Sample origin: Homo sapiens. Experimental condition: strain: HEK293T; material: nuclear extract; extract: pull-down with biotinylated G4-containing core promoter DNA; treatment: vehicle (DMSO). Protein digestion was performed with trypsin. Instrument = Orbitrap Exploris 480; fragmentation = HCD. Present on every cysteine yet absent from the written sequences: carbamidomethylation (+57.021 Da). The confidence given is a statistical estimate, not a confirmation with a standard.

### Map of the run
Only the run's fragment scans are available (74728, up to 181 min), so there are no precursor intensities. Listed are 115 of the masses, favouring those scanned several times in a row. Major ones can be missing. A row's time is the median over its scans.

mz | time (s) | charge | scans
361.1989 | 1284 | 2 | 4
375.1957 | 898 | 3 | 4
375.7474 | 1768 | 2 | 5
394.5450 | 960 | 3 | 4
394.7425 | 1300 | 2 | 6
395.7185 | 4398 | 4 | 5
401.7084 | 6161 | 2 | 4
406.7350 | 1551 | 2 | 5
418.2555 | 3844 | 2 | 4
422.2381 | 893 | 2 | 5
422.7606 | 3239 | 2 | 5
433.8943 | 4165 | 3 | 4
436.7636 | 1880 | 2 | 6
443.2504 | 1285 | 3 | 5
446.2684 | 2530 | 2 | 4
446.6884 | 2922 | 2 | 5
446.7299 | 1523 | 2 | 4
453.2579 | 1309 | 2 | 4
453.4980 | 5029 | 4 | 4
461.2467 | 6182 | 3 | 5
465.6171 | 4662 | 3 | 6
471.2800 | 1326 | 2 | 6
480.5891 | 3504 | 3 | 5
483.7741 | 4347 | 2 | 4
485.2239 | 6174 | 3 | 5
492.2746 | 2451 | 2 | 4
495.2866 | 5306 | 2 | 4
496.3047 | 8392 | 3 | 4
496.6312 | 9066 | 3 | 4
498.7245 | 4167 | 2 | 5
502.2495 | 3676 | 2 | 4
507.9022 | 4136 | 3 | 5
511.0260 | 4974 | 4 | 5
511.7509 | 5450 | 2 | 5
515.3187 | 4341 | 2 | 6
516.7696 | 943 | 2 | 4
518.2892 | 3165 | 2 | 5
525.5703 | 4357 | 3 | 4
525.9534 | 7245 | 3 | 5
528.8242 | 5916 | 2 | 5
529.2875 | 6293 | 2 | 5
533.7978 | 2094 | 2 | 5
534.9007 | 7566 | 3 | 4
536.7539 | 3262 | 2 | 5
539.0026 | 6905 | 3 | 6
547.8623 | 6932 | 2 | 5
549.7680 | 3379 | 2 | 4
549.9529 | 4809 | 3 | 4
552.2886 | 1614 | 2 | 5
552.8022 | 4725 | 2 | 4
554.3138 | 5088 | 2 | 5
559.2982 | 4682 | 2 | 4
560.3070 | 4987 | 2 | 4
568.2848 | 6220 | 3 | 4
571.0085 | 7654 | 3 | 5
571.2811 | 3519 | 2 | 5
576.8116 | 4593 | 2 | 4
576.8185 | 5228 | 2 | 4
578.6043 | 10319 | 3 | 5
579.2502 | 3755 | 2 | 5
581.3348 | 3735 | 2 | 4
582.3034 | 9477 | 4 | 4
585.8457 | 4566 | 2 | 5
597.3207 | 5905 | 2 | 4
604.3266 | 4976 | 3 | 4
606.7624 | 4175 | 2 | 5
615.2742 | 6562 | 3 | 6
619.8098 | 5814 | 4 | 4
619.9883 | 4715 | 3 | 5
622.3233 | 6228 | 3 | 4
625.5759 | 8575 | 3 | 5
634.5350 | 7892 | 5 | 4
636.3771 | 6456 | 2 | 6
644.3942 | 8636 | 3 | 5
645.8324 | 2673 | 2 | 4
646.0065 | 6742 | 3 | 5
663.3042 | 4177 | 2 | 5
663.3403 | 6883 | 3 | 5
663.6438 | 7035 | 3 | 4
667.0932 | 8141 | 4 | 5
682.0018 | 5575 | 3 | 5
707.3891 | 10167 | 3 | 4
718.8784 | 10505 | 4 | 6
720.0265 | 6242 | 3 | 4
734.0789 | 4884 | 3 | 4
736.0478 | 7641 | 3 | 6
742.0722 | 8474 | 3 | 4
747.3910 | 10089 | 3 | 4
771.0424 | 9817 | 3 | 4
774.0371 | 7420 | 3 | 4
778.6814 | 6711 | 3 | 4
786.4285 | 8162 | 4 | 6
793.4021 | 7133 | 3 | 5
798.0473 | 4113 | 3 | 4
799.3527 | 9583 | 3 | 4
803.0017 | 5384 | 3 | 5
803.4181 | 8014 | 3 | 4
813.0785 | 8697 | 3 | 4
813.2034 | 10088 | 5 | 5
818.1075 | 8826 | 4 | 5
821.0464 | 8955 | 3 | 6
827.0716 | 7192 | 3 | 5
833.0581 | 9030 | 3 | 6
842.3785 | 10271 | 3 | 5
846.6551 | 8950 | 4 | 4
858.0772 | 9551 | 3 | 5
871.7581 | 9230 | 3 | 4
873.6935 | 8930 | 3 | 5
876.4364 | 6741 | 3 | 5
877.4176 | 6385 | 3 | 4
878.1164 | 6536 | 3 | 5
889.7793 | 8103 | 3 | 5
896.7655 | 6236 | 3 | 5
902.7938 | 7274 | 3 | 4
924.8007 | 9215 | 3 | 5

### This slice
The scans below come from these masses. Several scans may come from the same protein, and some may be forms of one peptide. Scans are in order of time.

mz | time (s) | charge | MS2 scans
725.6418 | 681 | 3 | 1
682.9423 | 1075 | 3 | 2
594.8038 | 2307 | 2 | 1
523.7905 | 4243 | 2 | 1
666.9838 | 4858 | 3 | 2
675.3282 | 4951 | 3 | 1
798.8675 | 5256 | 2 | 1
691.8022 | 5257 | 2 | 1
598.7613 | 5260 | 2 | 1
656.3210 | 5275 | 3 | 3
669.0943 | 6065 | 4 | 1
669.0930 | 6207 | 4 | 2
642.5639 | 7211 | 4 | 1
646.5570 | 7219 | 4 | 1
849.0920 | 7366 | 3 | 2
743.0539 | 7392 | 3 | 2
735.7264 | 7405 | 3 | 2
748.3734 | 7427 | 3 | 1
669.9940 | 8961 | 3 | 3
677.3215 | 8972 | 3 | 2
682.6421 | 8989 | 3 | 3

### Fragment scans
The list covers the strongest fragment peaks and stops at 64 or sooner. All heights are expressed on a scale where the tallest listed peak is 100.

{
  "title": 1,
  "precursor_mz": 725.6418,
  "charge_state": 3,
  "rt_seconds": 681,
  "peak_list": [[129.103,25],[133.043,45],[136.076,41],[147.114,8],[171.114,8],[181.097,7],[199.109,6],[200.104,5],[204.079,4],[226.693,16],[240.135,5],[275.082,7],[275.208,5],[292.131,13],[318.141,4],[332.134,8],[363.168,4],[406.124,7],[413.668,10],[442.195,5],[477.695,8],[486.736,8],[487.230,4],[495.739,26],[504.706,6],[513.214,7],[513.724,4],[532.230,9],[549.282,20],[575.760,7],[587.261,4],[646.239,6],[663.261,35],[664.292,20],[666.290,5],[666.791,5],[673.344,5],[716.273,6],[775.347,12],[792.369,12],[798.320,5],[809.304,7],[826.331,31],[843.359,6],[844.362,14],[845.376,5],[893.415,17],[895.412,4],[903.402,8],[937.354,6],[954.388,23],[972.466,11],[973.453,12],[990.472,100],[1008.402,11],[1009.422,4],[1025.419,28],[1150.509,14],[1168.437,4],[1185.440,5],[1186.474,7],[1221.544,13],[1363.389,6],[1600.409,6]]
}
Fragment matches: {"990.47": "y8", "133.04": "imm C(cam)", "136.08": "imm Y", "663.26": "b5", "826.33": "b6", "1025.42": "b8", "495.74": "y8 2+", "129.10": "y1-H2O", "954.39": "b7", "549.28": "y4", "893.42": "y7", "1150.51": "y9", "1221.54": "y10", "292.13": "int YQ", "775.35": "y6-NH3", "973.45": "y8-NH3", "792.37": "y6", "972.47": "y8-H2O", "1008.40": "b8-NH3", "413.67": "b6 2+", "147.11": "y1", "477.70": "b7 2+", "486.74": "y8-H2O 2+", "171.11": "int PT-CO", "332.13": "b5 2+", "181.10": "int PT-H2O", "513.21": "b8 2+", "275.08": "int NC", "575.76": "y9 2+", "809.30": "b6-NH3", "406.12": "int NCM", "504.71": "b8-NH3 2+", "937.35": "b7-NH3", "716.27": "int PTQDCN", "199.11": "int PT", "646.24": "b5-NH3", "1185.44": "b9", "200.10": "int QA", "442.20": "int PTQD", "275.21": "y2", "240.14": "b2-H2O", "666.79": "y11-NH3 2+", "666.29": "y11-H2O 2+", "1168.44": "b9-NH3", "487.23": "y8-NH3 2+", "363.17": "int YQA"}
Top candidate: KENCMYQACPTQDCNKK
Probability: 99%
Source protein: Replication protein A 70 kDa DNA-binding subunit (RPA1, P27694)

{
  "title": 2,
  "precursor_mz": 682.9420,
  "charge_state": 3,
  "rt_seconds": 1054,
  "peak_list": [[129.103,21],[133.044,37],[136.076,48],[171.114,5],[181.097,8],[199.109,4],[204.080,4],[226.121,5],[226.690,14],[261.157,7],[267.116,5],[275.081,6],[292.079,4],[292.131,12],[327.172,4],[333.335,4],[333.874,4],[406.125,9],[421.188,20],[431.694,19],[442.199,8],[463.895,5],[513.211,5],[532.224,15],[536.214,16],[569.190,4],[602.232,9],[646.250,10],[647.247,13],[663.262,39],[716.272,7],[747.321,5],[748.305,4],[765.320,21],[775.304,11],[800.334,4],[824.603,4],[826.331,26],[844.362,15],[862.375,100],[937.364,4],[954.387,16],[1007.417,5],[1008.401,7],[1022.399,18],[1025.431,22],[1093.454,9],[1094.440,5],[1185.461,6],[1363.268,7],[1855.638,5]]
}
Relative to scan 1, this peptide measures about 128.10 Da lighter. Recurring here: scan 1's b5, b6, b7, b8, b8 2+ and b9. Moved by the same mass, divided by the ion's charge: scan 1's y4 to 421.19 (y3 here), y7 to 765.32 (y6 here), y8 to 862.38 (y7 here), y8 2+ to 431.69 (y7 2+ here), y9 to 1022.40 (y8 here).
Fragment matches: {"862.38": "y7", "136.08": "imm Y", "663.26": "b5", "133.04": "imm C(cam)", "826.33": "b6", "1025.43": "b8", "129.10": "y1-H2O", "765.32": "y6", "421.19": "y3", "431.69": "y7 2+", "1022.40": "y8", "536.21": "y4", "954.39": "b7", "844.36": "y7-H2O", "532.22": "b4", "647.25": "y5-NH3", "292.13": "int YQ", "646.25": "b5-NH3", "602.23": "int PTQDC", "1093.45": "y9", "406.13": "int NCM", "181.10": "int PT-H2O", "442.20": "int PTQD", "261.16": "y2", "1008.40": "b8-NH3", "716.27": "int PTQDCN", "275.08": "int NC", "1185.46": "b9", "171.11": "int PT-CO", "513.21": "b8 2+", "747.32": "y6-H2O", "1007.42": "b8-H2O", "748.31": "y6-NH3", "569.19": "int NCMY", "937.36": "b7-NH3", "199.11": "int PT", "292.08": "int CM"}
Top candidate: KENCMYQACPTQDCNK
Probability: 99%
Source protein: Replication protein A 70 kDa DNA-binding subunit (RPA1, P27694)

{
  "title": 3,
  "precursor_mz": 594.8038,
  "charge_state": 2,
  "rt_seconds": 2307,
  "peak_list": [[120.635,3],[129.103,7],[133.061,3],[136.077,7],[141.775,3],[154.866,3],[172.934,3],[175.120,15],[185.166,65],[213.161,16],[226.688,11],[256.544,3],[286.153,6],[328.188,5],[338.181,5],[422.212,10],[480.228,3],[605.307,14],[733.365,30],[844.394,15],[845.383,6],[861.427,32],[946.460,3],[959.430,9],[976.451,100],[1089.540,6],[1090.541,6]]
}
Fragment matches: {"976.45": "y8", "185.17": "a2", "861.43": "y7", "733.37": "y6", "213.16": "b2", "844.39": "y7-NH3", "175.12": "y1", "605.31": "y5", "959.43": "y8-NH3", "136.08": "imm Y", "1090.54": "y9 13C", "1089.54": "y9", "338.18": "y2", "328.19": "b3"}
Top candidate: VIDQQN(-nh3)GLYR
Probability: 70%
Source protein: Replication protein A 70 kDa DNA-binding subunit (RPA1, P27694), if the peptide is right

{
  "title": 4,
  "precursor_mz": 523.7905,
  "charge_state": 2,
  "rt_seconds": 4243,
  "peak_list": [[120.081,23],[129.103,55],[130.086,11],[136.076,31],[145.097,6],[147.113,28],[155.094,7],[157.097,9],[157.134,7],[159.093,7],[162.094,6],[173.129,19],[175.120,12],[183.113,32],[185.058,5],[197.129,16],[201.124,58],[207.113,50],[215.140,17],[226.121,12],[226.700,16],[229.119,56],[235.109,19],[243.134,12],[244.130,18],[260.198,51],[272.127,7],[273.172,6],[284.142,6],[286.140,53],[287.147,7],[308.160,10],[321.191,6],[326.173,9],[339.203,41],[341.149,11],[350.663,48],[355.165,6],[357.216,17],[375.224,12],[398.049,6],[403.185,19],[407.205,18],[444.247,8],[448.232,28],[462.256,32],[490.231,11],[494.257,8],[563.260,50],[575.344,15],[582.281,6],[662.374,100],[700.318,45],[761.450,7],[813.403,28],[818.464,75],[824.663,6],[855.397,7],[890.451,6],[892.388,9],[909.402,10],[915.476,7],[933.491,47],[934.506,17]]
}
Fragment matches: {"662.37": "y6", "818.46": "y8", "201.12": "a2", "229.12": "b2", "129.10": "y1-H2O", "286.14": "b3", "260.20": "y2", "933.49": "y9", "462.26": "y4", "147.11": "y1", "403.19": "int SISD", "244.13": "int GVS", "357.22": "y3-H2O", "575.34": "y5", "226.12": "int GVS-H2O", "375.22": "y3", "130.09": "y1-NH3", "157.10": "int GV", "444.25": "y4-H2O", "272.13": "int DGV", "915.48": "y9-H2O", "761.45": "y7"}
Top candidate: LDGVSISDLK
Probability: 99%
Source protein: Replication protein A 70 kDa DNA-binding subunit (RPA1, P27694)

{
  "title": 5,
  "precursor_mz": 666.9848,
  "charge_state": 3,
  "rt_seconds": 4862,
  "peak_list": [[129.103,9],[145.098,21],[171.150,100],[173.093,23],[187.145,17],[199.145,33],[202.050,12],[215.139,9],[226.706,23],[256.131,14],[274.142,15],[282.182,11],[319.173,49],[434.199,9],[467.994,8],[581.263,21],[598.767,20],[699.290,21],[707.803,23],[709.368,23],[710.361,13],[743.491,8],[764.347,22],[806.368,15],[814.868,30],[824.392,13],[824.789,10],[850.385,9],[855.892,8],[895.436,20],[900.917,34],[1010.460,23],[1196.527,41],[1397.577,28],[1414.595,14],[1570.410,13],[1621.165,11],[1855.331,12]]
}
Fragment matches: {"171.15": "a2", "319.17": "y3", "1196.53": "y11", "900.92": "y16 2+", "199.15": "b2", "814.87": "y14 2+", "1397.58": "y12-NH3", "1010.46": "y9", "709.37": "y6", "173.09": "int TA", "707.80": "y12 2+", "764.35": "y13 2+", "581.26": "y5", "145.10": "int TA-CO", "699.29": "y12-NH3 2+", "895.44": "y8", "598.77": "y11 2+", "187.15": "int TL-CO", "274.14": "int TAT", "256.13": "int TAT-H2O", "1414.60": "y12", "824.39": "y7", "282.18": "b3-H2O", "434.20": "y4", "850.39": "y15 2+", "215.14": "int TL"}
Top candidate: VVTATLW(diox)GEDADKFDGSR
Probability: 90%
Source protein: Replication protein A 70 kDa DNA-binding subunit (RPA1, P27694)

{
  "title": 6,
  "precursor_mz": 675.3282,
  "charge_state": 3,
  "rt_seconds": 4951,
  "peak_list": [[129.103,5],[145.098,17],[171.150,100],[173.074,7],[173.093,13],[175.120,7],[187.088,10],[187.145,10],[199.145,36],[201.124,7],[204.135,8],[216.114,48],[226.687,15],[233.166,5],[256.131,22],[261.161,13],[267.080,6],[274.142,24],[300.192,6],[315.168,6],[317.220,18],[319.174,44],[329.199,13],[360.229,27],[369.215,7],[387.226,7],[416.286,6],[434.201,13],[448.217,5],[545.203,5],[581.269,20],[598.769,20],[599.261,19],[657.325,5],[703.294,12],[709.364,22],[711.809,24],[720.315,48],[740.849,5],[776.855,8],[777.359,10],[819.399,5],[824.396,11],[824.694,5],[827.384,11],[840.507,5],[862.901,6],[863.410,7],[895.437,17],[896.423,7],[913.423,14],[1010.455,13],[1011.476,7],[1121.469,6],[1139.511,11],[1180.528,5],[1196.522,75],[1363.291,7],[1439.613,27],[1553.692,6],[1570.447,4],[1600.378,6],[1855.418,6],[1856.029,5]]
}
Fragment matches: no assignments
Top candidate: no reliable match

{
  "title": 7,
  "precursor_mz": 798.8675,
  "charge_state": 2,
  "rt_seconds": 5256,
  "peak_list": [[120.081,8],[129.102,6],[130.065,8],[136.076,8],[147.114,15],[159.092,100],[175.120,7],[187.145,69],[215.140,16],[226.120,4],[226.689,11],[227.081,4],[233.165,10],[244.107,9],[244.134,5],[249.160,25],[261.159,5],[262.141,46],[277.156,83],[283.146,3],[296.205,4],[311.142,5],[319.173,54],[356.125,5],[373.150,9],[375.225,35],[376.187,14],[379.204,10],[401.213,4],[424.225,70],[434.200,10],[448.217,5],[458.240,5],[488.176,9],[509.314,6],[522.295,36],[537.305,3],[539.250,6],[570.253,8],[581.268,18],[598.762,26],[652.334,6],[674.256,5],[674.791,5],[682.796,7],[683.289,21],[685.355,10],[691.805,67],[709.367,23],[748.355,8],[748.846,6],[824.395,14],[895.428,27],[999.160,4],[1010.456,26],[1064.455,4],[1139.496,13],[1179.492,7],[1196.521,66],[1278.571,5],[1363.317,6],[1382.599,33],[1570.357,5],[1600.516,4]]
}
Against scan 5, this peptide measures about 402.21 Da lighter. Shared peaks include scan 5's y4, y5, y6, y7, y8, y9, y11 and y11 2+.
Fragment matches: {"159.09": "imm W", "187.15": "a2", "691.81": "y12 2+", "1196.52": "y11", "319.17": "y3", "1382.60": "y12", "895.43": "y8", "598.76": "y11 2+", "1010.46": "y9", "709.37": "y6", "683.29": "y12-NH3 2+", "581.27": "y5", "215.14": "b2", "824.40": "y7", "1139.50": "y10", "434.20": "y4", "373.15": "int WGE", "488.18": "int WGED", "244.11": "int WG", "120.08": "imm F", "570.25": "y10 2+", "748.36": "y13 2+", "175.12": "y1", "1179.49": "y11-NH3", "682.80": "y12-H2O 2+", "1278.57": "b11", "458.24": "b4", "448.22": "y8 2+"}
Top candidate: TLWGEDADKFDGSR
Probability: 99%
Source protein: Replication protein A 70 kDa DNA-binding subunit (RPA1, P27694)

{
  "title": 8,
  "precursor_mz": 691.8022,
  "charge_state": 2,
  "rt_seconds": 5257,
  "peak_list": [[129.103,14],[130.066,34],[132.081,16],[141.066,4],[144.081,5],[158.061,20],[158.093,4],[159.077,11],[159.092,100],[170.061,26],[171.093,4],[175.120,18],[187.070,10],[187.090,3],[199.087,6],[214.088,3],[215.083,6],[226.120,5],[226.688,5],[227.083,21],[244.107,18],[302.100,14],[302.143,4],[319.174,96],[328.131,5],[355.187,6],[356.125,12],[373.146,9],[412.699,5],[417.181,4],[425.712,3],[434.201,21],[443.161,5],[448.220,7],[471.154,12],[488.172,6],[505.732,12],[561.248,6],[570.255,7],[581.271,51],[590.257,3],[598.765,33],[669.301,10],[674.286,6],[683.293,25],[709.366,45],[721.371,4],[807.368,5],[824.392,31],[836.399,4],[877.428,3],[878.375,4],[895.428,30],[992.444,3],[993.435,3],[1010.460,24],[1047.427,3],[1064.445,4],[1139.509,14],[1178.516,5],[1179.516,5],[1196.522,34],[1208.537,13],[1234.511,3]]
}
Against scan 7, the neutral mass is about 214.13 Da lighter. Recurring here: scan 7's y7, y8, y8 2+, y9, y10, y10 2+, y11 and y11 2+. Moved by the same mass: scan 7's b4 to 244.11 (b2 here), b11 to 1064.45 (b9 here).
Fragment matches: {"159.09": "imm W", "319.17": "y3", "581.27": "y5", "709.37": "y6", "1196.52": "y11", "598.77": "y11 2+", "824.39": "y7", "895.43": "y8", "683.29": "prec-NH3 2+", "1010.46": "y9", "434.20": "y4", "244.11": "b2", "175.12": "y1", "302.10": "int GED", "1139.51": "y10", "505.73": "y9 2+", "159.08": "int GE-CO", "187.07": "int GE", "448.22": "y8 2+", "570.26": "y10 2+", "355.19": "y6 2+", "561.25": "y10-H2O 2+", "1179.52": "y11-H2O 13C", "1178.52": "y11-H2O", "807.37": "y7-NH3", "412.70": "y7 2+", "158.09": "y1-NH3", "1064.45": "b9", "302.14": "y3-NH3", "993.44": "y9-NH3", "992.44": "y9-H2O", "590.26": "y11-NH3 2+", "877.43": "y8-H2O"}
Top candidate: WGEDADKFDGSR
Probability: 99%
Source protein: Replication protein A 70 kDa DNA-binding subunit (RPA1, P27694)

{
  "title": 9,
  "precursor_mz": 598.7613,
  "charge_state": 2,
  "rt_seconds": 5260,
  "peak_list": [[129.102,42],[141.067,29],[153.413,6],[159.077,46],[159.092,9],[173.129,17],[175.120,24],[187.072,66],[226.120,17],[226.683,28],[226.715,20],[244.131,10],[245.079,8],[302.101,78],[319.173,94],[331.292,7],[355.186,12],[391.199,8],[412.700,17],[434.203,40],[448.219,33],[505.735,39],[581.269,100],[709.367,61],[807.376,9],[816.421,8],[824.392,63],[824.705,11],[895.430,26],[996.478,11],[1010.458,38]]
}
Against scan 8, this peptide measures about 186.08 Da lighter. Recurring here: scan 8's y6, y6 2+, y7, y7 2+, y8, y8 2+, y9 and y9 2+.
Fragment matches: {"581.27": "y5", "319.17": "y3", "302.10": "b3", "187.07": "b2", "824.39": "y7", "709.37": "y6", "159.08": "a2", "434.20": "y4", "505.74": "y9 2+", "1010.46": "y9", "448.22": "y8 2+", "895.43": "y8", "175.12": "y1", "412.70": "y7 2+", "355.19": "y6 2+", "244.13": "int DK", "807.38": "y7-NH3", "391.20": "int DKF", "245.08": "int ED"}
Top candidate: GEDADKFDGSR
Probability: 99%
Source protein: Replication protein A 70 kDa DNA-binding subunit (RPA1, P27694)

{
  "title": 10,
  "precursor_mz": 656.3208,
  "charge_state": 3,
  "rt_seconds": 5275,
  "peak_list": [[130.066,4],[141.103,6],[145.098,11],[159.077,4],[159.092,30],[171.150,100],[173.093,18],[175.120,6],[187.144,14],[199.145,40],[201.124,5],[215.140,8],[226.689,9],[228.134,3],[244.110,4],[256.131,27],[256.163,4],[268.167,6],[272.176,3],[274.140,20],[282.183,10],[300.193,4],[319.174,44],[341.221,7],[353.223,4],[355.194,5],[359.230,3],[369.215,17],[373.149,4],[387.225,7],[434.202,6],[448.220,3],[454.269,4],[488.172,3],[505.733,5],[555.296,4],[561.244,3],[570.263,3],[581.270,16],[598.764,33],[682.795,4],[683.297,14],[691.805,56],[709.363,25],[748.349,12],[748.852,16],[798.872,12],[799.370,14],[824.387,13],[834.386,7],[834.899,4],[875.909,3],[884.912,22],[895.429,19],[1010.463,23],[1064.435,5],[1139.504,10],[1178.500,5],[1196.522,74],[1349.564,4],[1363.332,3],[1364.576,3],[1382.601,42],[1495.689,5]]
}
Against scan 5, this peptide measures about 31.99 Da lighter. The peaks in common include that scan's y4, y5, y6, y7, y8, y9, y11 and y11 2+. Moved by the same mass, divided by the ion's charge: scan 5's y12 to 1382.60, y12 2+ to 691.81, y13 2+ to 748.35, y14 2+ to 798.87, y15 2+ to 834.39.
Fragment matches: {"171.15": "a2", "1196.52": "y11", "691.81": "y12 2+", "319.17": "y3", "1382.60": "y12", "199.15": "b2", "598.76": "y11 2+", "159.09": "imm W", "256.13": "int TAT-H2O", "709.36": "y6", "1010.46": "y9", "884.91": "y16 2+", "274.14": "int TAT", "895.43": "y8", "173.09": "int TA", "581.27": "y5", "748.85": "y13 2+ 13C", "799.37": "y14 2+ 13C", "187.14": "int TL-CO", "683.30": "y12-NH3 2+", "824.39": "y7", "748.35": "y13 2+", "798.87": "y14 2+", "145.10": "int TA-CO", "1139.50": "y10", "282.18": "b3-H2O", "215.14": "int TL", "387.23": "int TATL", "834.39": "y15 2+", "175.12": "y1", "434.20": "y4", "1495.69": "y13", "201.12": "int VT", "505.73": "y9 2+", "373.15": "int WGE", "353.22": "b4-H2O", "454.27": "b5-H2O", "300.19": "b3", "682.80": "y12-H2O 2+", "244.11": "int WG", "561.24": "y10-H2O 2+", "875.91": "y16-H2O 2+", "448.22": "y8 2+"}
Top candidate: VVTATLWGEDADKFDGSR
Probability: 99%
Source protein: Replication protein A 70 kDa DNA-binding subunit (RPA1, P27694)

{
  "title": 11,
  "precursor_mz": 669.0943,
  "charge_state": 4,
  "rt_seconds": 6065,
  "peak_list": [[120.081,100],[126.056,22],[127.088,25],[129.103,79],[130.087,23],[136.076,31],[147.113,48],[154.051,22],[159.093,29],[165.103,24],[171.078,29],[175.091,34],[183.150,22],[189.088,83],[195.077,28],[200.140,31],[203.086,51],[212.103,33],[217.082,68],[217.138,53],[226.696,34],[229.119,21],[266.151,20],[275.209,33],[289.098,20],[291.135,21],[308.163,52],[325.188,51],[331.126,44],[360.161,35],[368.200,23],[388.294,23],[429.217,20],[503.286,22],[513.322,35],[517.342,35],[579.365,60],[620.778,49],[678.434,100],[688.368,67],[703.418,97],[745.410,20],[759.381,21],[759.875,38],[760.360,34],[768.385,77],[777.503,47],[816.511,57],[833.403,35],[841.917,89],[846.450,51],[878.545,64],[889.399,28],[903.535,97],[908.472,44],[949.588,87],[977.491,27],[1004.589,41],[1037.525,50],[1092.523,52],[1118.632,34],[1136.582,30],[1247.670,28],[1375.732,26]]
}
Fragment matches: {"678.43": "y5", "120.08": "imm F", "949.59": "y8", "189.09": "a2", "129.10": "y1-H2O", "217.08": "b2", "878.55": "y7", "579.37": "y4", "147.11": "y1", "777.50": "y6", "331.13": "b3", "136.08": "imm Y", "200.14": "y3-NH3 2+", "130.09": "y1-NH3"}
Top candidate: SENLGQGDKPDYFSSVATVVYLRK
Probability: 90%
Source protein: Replication protein A 70 kDa DNA-binding subunit (RPA1, P27694)
Further peaks fit a co-eluting peptide: NPLFCGAENTSLWELKK (3+, m/z 669.67): b2 212.10, y2 275.21, b3 325.19, y3 388.29, y5 703.42, y7 903.54, y8 1004.59, y9 1118.63, y10 1247.67, y12 1375.73

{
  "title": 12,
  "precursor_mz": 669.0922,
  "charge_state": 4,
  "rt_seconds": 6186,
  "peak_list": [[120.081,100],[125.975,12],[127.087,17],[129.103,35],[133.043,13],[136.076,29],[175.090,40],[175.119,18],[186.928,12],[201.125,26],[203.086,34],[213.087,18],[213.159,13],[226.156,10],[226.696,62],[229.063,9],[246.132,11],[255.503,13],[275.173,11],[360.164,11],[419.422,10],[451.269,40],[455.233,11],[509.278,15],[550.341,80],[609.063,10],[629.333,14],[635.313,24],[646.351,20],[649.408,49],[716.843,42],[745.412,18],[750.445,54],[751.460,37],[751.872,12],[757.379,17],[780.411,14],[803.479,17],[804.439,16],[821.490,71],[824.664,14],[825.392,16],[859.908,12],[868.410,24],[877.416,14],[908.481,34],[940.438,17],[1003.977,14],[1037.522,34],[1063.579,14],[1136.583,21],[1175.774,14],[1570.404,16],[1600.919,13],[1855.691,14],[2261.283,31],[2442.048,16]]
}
Fragment matches: {"120.08": "imm F", "550.34": "y4", "821.49": "y7", "750.45": "y6", "649.41": "y5", "716.84": "b13 2+", "451.27": "y3", "136.08": "imm Y", "201.13": "int TV", "635.31": "b12 2+", "868.41": "b16-H2O 2+", "1136.58": "b11-H2O", "213.09": "int PD", "175.12": "y1", "757.38": "b7", "803.48": "y7-H2O", "825.39": "b15-NH3 2+", "1003.98": "b19-H2O 2+", "877.42": "b16 2+", "629.33": "b6", "751.87": "y13-NH3 2+", "226.16": "int KP"}
Top candidate: KSENLGQGDKPDYFSSVATVVYLR
Probability: 90%
Source protein: Replication protein A 70 kDa DNA-binding subunit (RPA1, P27694)

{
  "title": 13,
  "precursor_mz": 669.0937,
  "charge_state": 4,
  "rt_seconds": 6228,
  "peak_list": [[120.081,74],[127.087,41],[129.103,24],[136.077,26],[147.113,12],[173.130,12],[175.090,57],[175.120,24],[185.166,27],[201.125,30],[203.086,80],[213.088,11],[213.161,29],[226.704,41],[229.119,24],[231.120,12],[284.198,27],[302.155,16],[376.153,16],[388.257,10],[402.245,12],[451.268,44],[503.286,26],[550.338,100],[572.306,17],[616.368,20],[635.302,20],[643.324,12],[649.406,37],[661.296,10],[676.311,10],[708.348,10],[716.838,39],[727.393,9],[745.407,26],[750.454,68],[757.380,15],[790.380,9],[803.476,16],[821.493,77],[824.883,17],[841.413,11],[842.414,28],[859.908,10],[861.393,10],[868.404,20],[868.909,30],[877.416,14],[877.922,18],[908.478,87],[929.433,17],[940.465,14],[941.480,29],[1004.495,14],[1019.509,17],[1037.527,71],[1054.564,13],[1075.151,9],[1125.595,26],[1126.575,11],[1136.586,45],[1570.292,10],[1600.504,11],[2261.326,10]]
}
The same precursor as scan 12. The peaks in common include scan 12's b13 2+, b16 2+, y1, y3, y4, y5, y6 and y7.
Fragment matches: {"550.34": "y4", "821.49": "y7", "120.08": "imm F", "750.45": "y6", "1136.59": "b11-H2O", "451.27": "y3", "716.84": "b13 2+", "649.41": "y5", "201.13": "int TV", "868.91": "b16-NH3 2+", "136.08": "imm Y", "175.12": "y1", "868.40": "b16-H2O 2+", "635.30": "b12 2+", "877.92": "b16 2+ 13C", "929.43": "b9", "824.88": "b15-H2O 2+", "572.31": "b5", "803.48": "y7-H2O", "376.15": "int PDY", "757.38": "b7", "877.42": "b16 2+", "173.13": "int TV-CO", "402.25": "y7-H2O 2+", "213.09": "int PD", "790.38": "b14 2+"}
Top candidate: KSENLGQGDKPDYFSSVATVVYLR
Probability: 99%
Source protein: Replication protein A 70 kDa DNA-binding subunit (RPA1, P27694)

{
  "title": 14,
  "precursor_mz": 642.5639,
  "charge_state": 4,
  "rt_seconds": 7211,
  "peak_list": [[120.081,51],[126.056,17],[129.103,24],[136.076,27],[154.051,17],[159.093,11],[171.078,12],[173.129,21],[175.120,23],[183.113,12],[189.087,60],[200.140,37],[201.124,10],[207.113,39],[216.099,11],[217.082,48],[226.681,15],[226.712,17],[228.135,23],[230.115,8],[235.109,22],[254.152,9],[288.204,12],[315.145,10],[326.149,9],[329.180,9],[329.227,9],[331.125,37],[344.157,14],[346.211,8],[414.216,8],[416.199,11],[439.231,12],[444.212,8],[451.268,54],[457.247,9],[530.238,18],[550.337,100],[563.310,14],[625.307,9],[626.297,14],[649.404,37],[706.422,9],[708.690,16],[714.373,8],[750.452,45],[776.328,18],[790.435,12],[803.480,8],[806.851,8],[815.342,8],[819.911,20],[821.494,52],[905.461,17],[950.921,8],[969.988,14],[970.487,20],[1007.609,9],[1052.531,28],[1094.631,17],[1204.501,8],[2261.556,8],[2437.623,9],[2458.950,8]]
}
Against scan 12, the neutral mass is about 106.11 Da lighter. The peaks in common include scan 12's y1, y3, y4, y5, y6 and y7.
Fragment matches: {"550.34": "y4", "189.09": "a2", "451.27": "y3", "821.49": "y7", "120.08": "imm F", "217.08": "b2", "750.45": "y6", "207.11": "int FS-CO", "649.40": "y5", "200.14": "int NL-CO", "331.13": "b3", "136.08": "imm Y", "228.14": "int NL", "175.12": "y1", "235.11": "int FS", "173.13": "int TV-CO", "819.91": "y14 2+", "970.49": "y17 2+ 13C", "1094.63": "y10", "708.69": "y19 3+", "969.99": "y17 2+", "288.20": "y2", "183.11": "int TV-H2O", "201.12": "int TV", "803.48": "y7-H2O", "815.34": "b15-H2O 2+", "444.21": "b4", "950.92": "b18-H2O 2+"}
Top candidate: SENLGQGDKPDYFSSVATVVYLR with a sodium ion in place of a proton (+21.982 Da) (unlocalised)
Probability: 90%
Source protein: Replication protein A 70 kDa DNA-binding subunit (RPA1, P27694)

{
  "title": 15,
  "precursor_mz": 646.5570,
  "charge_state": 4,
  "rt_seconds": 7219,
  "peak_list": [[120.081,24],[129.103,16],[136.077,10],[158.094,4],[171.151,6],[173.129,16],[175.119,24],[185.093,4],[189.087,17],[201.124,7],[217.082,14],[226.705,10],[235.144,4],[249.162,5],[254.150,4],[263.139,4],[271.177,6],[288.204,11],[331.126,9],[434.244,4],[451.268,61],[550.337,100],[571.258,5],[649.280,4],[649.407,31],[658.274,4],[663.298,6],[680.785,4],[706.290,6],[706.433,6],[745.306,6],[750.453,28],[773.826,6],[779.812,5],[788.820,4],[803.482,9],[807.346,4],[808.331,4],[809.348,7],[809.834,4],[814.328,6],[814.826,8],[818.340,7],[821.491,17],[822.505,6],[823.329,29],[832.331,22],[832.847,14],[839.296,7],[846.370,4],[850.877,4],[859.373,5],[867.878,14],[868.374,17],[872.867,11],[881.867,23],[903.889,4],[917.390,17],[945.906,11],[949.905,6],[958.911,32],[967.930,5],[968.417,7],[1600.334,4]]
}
Relative to scan 14, the neutral mass is about 15.97 Da heavier. The peaks in common include scan 14's b3, y1, y2, y3, y4, y5, y6 and y7.
Fragment matches: {"550.34": "y4", "451.27": "y3", "958.91": "b18-H2O 2+", "649.41": "y5", "823.33": "b15-H2O 2+", "750.45": "y6", "175.12": "y1", "120.08": "imm F", "881.87": "b16 2+", "832.33": "b15 2+", "821.49": "y7", "917.39": "b17 2+", "189.09": "a2", "173.13": "int TV-CO", "217.08": "b2", "872.87": "b16-H2O 2+", "288.20": "y2", "136.08": "imm Y", "803.48": "y7-H2O", "331.13": "b3", "201.12": "int TV", "839.30": "b8", "745.31": "b13 2+", "271.18": "y2-NH3", "779.81": "b14-H2O 2+", "235.14": "int VY-CO", "263.14": "int VY", "788.82": "b14 2+", "434.24": "y3-NH3", "158.09": "y1-NH3"}
Top candidate: SENLGQGDKPDYFSSVATVVYLR + a calcium ion in place of two protons (+37.947 Da) (site open)
Probability: 90%
Source protein: Replication protein A 70 kDa DNA-binding subunit (RPA1, P27694)

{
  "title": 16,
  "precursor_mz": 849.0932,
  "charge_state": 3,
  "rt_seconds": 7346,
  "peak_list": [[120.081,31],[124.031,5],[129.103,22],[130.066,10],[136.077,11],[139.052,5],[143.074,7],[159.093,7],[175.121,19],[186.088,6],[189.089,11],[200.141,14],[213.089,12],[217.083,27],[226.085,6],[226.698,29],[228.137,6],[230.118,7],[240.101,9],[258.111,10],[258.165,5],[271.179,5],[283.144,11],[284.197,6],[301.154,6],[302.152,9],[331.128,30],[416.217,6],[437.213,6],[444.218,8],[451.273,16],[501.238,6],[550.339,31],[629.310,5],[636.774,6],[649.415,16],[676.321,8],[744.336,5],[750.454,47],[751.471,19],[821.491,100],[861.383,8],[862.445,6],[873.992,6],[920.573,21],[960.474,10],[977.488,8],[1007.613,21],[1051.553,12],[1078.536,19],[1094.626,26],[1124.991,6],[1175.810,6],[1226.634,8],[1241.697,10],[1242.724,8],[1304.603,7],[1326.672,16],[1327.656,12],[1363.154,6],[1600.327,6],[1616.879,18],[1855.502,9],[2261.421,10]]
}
Compared with scan 14, the neutral mass is about 21.97 Da lighter. Recurring here: that scan's b4, y1, y3, y4, y5, y6, y7 and y10.
Fragment matches: {"821.49": "y7", "750.45": "y6", "120.08": "imm F", "550.34": "y4", "331.13": "b3", "217.08": "b2", "1094.63": "y10", "1007.61": "y9", "920.57": "y8", "175.12": "y1", "451.27": "y3", "649.42": "y5", "200.14": "int NL-CO", "1051.55": "y19 2+", "213.09": "int PD", "189.09": "a2", "136.08": "imm Y", "1241.70": "y11", "444.22": "b4", "1304.60": "b12", "416.22": "a4", "228.14": "int NL", "501.24": "b5", "186.09": "int GQ", "301.15": "int GDK", "271.18": "y2-NH3"}
Top candidate: SENLGQGDKPDYFSSVATVVYLR
Probability: 99%
Source protein: Replication protein A 70 kDa DNA-binding subunit (RPA1, P27694)

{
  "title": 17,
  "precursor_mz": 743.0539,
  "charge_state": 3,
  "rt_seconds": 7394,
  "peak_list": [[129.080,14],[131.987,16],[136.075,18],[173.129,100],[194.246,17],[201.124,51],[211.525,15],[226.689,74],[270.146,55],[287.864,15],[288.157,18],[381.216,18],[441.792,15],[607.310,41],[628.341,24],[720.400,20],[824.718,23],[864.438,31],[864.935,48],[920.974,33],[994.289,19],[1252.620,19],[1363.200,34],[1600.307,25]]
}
Fragment matches: {"173.13": "a2", "270.15": "b3-H2O", "201.12": "b2", "864.94": "y16 2+ 13C", "607.31": "y5", "920.97": "y17 2+", "864.44": "y16 2+", "720.40": "y6", "1252.62": "y11", "288.16": "b3", "381.22": "y3", "136.08": "imm Y"}
Top candidate: SLSVLSSSTIIANPDIPEAYK with a sodium ion in place of a proton (+21.982 Da) (unlocalised)
Probability: 40%
Source protein: Replication protein A 70 kDa DNA-binding subunit (RPA1, P27694), if the peptide is right

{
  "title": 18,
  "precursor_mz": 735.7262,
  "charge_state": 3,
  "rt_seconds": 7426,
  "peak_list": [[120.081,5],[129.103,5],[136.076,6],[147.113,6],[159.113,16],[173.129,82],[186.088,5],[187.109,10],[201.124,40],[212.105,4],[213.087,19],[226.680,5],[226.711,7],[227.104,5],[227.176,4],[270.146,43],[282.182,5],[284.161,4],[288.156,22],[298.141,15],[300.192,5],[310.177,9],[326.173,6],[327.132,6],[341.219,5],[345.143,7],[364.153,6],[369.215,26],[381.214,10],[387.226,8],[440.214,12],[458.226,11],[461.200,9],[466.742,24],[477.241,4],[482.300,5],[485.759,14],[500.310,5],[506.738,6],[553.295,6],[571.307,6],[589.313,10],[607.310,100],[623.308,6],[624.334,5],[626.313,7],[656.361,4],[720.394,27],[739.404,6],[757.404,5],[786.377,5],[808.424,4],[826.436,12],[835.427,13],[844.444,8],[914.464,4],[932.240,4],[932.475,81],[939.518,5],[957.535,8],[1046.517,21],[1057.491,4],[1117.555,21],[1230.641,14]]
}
Fragment matches: {"607.31": "y5", "173.13": "a2", "932.48": "y8", "270.15": "b3-H2O", "201.12": "b2", "720.39": "y6", "369.22": "b4-H2O", "466.74": "y8 2+", "288.16": "b3", "1046.52": "y9", "1117.56": "y10", "213.09": "int PD", "159.11": "int SV-CO", "298.14": "int PEA", "1230.64": "y11", "835.43": "y7", "440.21": "int NPDI", "458.23": "y8-NH3 2+", "187.11": "int SV", "381.21": "y3", "310.18": "y2", "387.23": "b4", "957.54": "b10-H2O", "844.44": "b9-H2O", "364.15": "int EAY", "147.11": "y1", "327.13": "int NPD", "623.31": "int PDIPEA", "326.17": "int PDI", "136.08": "imm Y", "757.40": "y14-H2O 2+", "186.09": "int AN", "227.10": "int PE", "500.31": "b5", "300.19": "int LSV", "482.30": "b5-H2O", "282.18": "int LSV-H2O", "129.10": "y1-H2O", "212.11": "int NP", "227.18": "int II", "656.36": "b7-H2O", "914.46": "y8-H2O"}
Top candidate: SLSVLSSSTIIANPDIPEAYK
Probability: 99%
Source protein: Replication protein A 70 kDa DNA-binding subunit (RPA1, P27694)

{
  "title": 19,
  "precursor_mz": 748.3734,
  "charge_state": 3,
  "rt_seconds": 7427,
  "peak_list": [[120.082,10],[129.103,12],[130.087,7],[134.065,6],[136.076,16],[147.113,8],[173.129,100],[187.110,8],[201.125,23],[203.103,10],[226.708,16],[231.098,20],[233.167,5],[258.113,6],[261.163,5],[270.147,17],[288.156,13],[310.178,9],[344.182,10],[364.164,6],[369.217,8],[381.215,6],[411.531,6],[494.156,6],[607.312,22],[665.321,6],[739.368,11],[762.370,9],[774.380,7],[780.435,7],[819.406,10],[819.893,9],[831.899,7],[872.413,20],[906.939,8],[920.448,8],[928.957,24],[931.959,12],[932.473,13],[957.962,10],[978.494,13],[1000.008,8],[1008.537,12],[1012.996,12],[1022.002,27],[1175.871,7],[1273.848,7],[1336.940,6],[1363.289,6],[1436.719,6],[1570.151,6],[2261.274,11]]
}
Fragment matches: {"173.13": "a2", "1022.00": "y19 2+", "928.96": "y17 2+", "201.13": "b2", "607.31": "y5", "872.41": "y16 2+", "270.15": "b3-H2O", "136.08": "imm Y", "978.49": "y18 2+", "288.16": "b3", "1013.00": "y19-H2O 2+", "129.10": "y1-H2O", "819.89": "y15-H2O 2+", "310.18": "y2", "147.11": "y1", "369.22": "b4-H2O", "920.45": "y17-NH3 2+", "187.11": "int SV", "130.09": "y1-NH3", "381.22": "y3"}
Top candidate: SLSVLSSSTIIANPDIPEAYK + a calcium ion in place of two protons (+37.947 Da) (site open)
Probability: 40%
Source protein: Replication protein A 70 kDa DNA-binding subunit (RPA1, P27694), if the peptide is right

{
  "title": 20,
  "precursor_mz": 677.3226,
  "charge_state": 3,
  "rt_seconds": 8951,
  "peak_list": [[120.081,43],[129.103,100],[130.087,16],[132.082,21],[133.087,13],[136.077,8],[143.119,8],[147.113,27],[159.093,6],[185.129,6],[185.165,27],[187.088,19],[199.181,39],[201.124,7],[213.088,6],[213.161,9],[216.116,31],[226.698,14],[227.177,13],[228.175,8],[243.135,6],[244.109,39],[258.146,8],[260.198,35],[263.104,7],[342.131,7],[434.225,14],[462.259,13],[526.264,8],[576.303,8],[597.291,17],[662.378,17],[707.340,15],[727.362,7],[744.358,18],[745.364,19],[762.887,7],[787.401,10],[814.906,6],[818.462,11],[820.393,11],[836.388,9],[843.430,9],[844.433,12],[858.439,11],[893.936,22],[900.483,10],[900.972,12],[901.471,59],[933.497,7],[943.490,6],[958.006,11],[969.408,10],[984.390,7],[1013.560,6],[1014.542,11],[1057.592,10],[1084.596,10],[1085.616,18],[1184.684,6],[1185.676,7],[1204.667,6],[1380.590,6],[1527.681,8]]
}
Compared with scan 4, the neutral mass is about 983.38 Da heavier. The peaks in common include that scan's y1, y2, y4, y6, y8 and y9.
Fragment matches: {"129.10": "y1-H2O", "120.08": "imm F", "244.11": "b2", "260.20": "y2", "216.12": "a2", "147.11": "y1", "893.94": "y17 2+", "662.38": "y6", "130.09": "y1-NH3", "462.26": "y4", "818.46": "y8", "820.39": "y16 2+", "933.50": "y9", "727.36": "y14 2+", "762.89": "y15 2+", "984.39": "b9", "159.09": "imm W"}
Top candidate: GWFDAEGQALDGVSISDLK with a sodium ion in place of a proton (+21.982 Da); the site is not settled
Probability: 90%
Source protein: Replication protein A 70 kDa DNA-binding subunit (RPA1, P27694)

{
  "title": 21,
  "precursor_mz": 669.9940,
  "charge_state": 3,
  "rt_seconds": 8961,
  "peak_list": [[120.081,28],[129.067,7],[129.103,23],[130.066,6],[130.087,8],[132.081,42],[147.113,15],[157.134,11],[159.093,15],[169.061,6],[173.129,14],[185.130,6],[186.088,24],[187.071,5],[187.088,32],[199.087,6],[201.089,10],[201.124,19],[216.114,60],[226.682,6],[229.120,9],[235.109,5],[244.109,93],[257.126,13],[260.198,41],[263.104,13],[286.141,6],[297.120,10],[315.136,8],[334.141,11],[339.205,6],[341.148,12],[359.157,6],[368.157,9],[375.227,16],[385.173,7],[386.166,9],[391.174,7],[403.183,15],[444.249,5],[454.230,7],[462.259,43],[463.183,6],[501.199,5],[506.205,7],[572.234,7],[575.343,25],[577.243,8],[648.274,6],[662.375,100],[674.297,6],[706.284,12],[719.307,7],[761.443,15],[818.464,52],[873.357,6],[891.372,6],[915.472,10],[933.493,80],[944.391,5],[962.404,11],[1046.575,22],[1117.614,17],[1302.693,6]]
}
Compared with scan 20, this peptide measures about 21.99 Da lighter. Shared peaks include scan 20's b2, y1, y2, y4, y6, y8 and y9. Shifted by that mass: that scan's b9 to 962.40.
Fragment matches: {"662.38": "y6", "244.11": "b2", "933.49": "y9", "216.11": "a2", "818.46": "y8", "462.26": "y4", "260.20": "y2", "120.08": "imm F", "575.34": "y5", "186.09": "int GQ", "129.10": "y1-H2O", "1046.58": "y10", "201.12": "int SI", "1117.61": "y11", "375.23": "y3", "159.09": "imm W", "147.11": "y1", "403.18": "int SISD", "761.44": "y7", "173.13": "int SI-CO", "263.10": "int FD", "257.13": "int GQA", "706.28": "b6", "962.40": "b9", "157.13": "int AL-CO", "334.14": "int FDA", "201.09": "int AE", "229.12": "int LD", "386.17": "int AEGQ", "130.09": "y1-NH3", "577.24": "b5", "391.17": "b3", "506.21": "b4", "463.18": "int FDAE", "891.37": "b8", "185.13": "int AL", "286.14": "int LDG", "359.16": "int DGVS", "1302.69": "y13", "873.36": "b8-H2O", "944.39": "b9-H2O", "235.11": "int FD-CO", "187.07": "int DA", "444.25": "y4-H2O"}
Top candidate: GWFDAEGQALDGVSISDLK
Probability: 99%
Source protein: Replication protein A 70 kDa DNA-binding subunit (RPA1, P27694)

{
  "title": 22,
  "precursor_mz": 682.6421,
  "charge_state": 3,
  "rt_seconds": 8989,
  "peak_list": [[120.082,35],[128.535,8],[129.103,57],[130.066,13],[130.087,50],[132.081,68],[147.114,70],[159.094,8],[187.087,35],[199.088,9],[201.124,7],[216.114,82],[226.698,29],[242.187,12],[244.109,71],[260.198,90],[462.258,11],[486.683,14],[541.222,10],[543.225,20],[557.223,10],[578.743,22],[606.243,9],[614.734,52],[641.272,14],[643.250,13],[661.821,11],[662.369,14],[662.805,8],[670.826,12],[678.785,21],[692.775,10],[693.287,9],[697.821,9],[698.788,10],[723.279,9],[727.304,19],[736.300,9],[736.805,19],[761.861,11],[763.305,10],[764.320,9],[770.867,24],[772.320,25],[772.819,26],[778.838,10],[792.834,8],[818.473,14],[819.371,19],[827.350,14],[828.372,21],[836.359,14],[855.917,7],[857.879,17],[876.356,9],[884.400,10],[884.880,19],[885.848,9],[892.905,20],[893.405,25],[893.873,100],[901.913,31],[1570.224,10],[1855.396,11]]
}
Relative to scan 21, this peptide measures about 37.94 Da heavier. The peaks in common include scan 21's b2, y1, y2, y4, y6 and y8.
Fragment matches: {"260.20": "y2", "216.11": "a2", "244.11": "b2", "147.11": "y1", "129.10": "y1-H2O", "130.09": "y1-NH3", "120.08": "imm F", "901.91": "y17 2+", "893.41": "y17-NH3 2+", "770.87": "y15 2+", "828.37": "y16 2+", "892.91": "y17-H2O 2+", "819.37": "y16-H2O 2+", "662.37": "y6", "818.47": "y8", "670.83": "y13 2+", "242.19": "y2-H2O", "661.82": "y13-H2O 2+", "462.26": "y4", "761.86": "y15-H2O 2+", "763.31": "b7", "159.09": "imm W", "201.12": "int SI"}
Top candidate: GWFDAEGQALDGVSISDLK, carrying a calcium ion in place of two protons (+37.947 Da) at an undetermined site
Probability: 90%
Source protein: Replication protein A 70 kDa DNA-binding subunit (RPA1, P27694)

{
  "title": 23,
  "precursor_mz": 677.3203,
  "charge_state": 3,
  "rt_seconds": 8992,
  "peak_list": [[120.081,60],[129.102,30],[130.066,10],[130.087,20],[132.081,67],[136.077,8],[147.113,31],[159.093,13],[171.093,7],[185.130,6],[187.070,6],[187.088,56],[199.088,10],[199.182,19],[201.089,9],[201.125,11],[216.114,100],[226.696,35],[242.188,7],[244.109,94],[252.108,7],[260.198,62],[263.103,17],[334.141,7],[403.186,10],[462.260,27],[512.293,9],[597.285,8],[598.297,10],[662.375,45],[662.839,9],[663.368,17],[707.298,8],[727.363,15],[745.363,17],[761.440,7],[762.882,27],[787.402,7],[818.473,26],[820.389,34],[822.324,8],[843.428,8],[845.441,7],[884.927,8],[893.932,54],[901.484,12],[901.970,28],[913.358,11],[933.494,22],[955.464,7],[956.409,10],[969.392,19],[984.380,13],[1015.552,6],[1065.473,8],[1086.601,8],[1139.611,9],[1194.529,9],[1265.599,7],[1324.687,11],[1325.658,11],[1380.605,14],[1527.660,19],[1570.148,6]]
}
The same precursor as scan 20. A modification may sit on another residue here, which would move the fragments between the two sites. Shared peaks include that scan's y2, y4, y6, y8, y14 2+, y15 2+, y16 2+ and y17 2+.
Fragment matches: {"216.11": "a2", "244.11": "b2", "260.20": "y2", "120.08": "imm F", "893.93": "y17 2+", "662.38": "y6", "820.39": "y16 2+", "147.11": "y1", "129.10": "y1-H2O", "762.88": "y15 2+", "462.26": "y4", "818.47": "y8", "130.09": "y1-NH3", "263.10": "int FD", "727.36": "y14 2+", "159.09": "imm W", "1324.69": "y13", "201.13": "int SI", "403.19": "int SISD", "1139.61": "y11", "662.84": "y13 2+", "201.09": "int AE", "884.93": "y17-H2O 2+", "242.19": "y2-H2O", "761.44": "y7", "955.46": "y9", "334.14": "int FDA", "185.13": "int AL"}
Top candidate: GWFDAEGQALDGVSISDLK + a sodium ion in place of a proton (+21.982 Da) (site open)
Probability: 90%
Source protein: Replication protein A 70 kDa DNA-binding subunit (RPA1, P27694)

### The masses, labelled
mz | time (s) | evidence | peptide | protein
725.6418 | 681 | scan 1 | KENCMYQACPTQDCNKK | RPA1
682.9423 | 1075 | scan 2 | KENCMYQACPTQDCNK | RPA1
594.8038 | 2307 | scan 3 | VIDQQN(-nh3)GLYR (uncertain) | RPA1, if the peptide is right
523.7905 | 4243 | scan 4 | LDGVSISDLK | RPA1
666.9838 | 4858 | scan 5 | VVTATLW(diox)GEDADKFDGSR | RPA1
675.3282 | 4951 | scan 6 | unknown | -
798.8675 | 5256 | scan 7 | TLWGEDADKFDGSR | RPA1
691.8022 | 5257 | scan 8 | WGEDADKFDGSR | RPA1
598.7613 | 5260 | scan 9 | GEDADKFDGSR | RPA1
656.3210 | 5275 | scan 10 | VVTATLWGEDADKFDGSR | RPA1
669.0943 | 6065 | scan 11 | SENLGQGDKPDYFSSVATVVYLRK | RPA1
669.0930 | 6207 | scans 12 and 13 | KSENLGQGDKPDYFSSVATVVYLR | RPA1
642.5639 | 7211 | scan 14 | SENLGQGDKPDYFSSVATVVYLR plus a sodium ion in place of a proton (+21.982 Da), site not determined | RPA1
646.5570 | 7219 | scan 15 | SENLGQGDKPDYFSSVATVVYLR with a calcium ion in place of two protons (+37.947 Da) (unlocalised) | RPA1
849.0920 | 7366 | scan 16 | SENLGQGDKPDYFSSVATVVYLR | RPA1
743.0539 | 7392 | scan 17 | SLSVLSSSTIIANPDIPEAYK plus a sodium ion in place of a proton (+21.982 Da), site not determined (only a guess) | RPA1, if the peptide is right
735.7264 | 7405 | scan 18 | SLSVLSSSTIIANPDIPEAYK | RPA1
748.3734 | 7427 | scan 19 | SLSVLSSSTIIANPDIPEAYK, carrying a calcium ion in place of two protons (+37.947 Da) at an undetermined site (only a guess) | RPA1, if the peptide is right
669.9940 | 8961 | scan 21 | GWFDAEGQALDGVSISDLK | RPA1
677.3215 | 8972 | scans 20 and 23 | GWFDAEGQALDGVSISDLK with a sodium ion in place of a proton (+21.982 Da); the site is not settled | RPA1
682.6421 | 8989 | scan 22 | GWFDAEGQALDGVSISDLK + a calcium ion in place of two protons (+37.947 Da) (site open) | RPA1

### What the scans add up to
- Scans 1, 2, 4, 5, 7, 8, 9, 10, 11, 12, 13, 14, 15, 16, 18, 20, 21, 22 and 23: 12 peptides of Replication protein A 70 kDa DNA-binding subunit (RPA1, P27694). These scans cover residues 355-372, 390-410, 413-431 and 449-489 of its 616 residues. Scans 3, 17 and 19 may belong here too.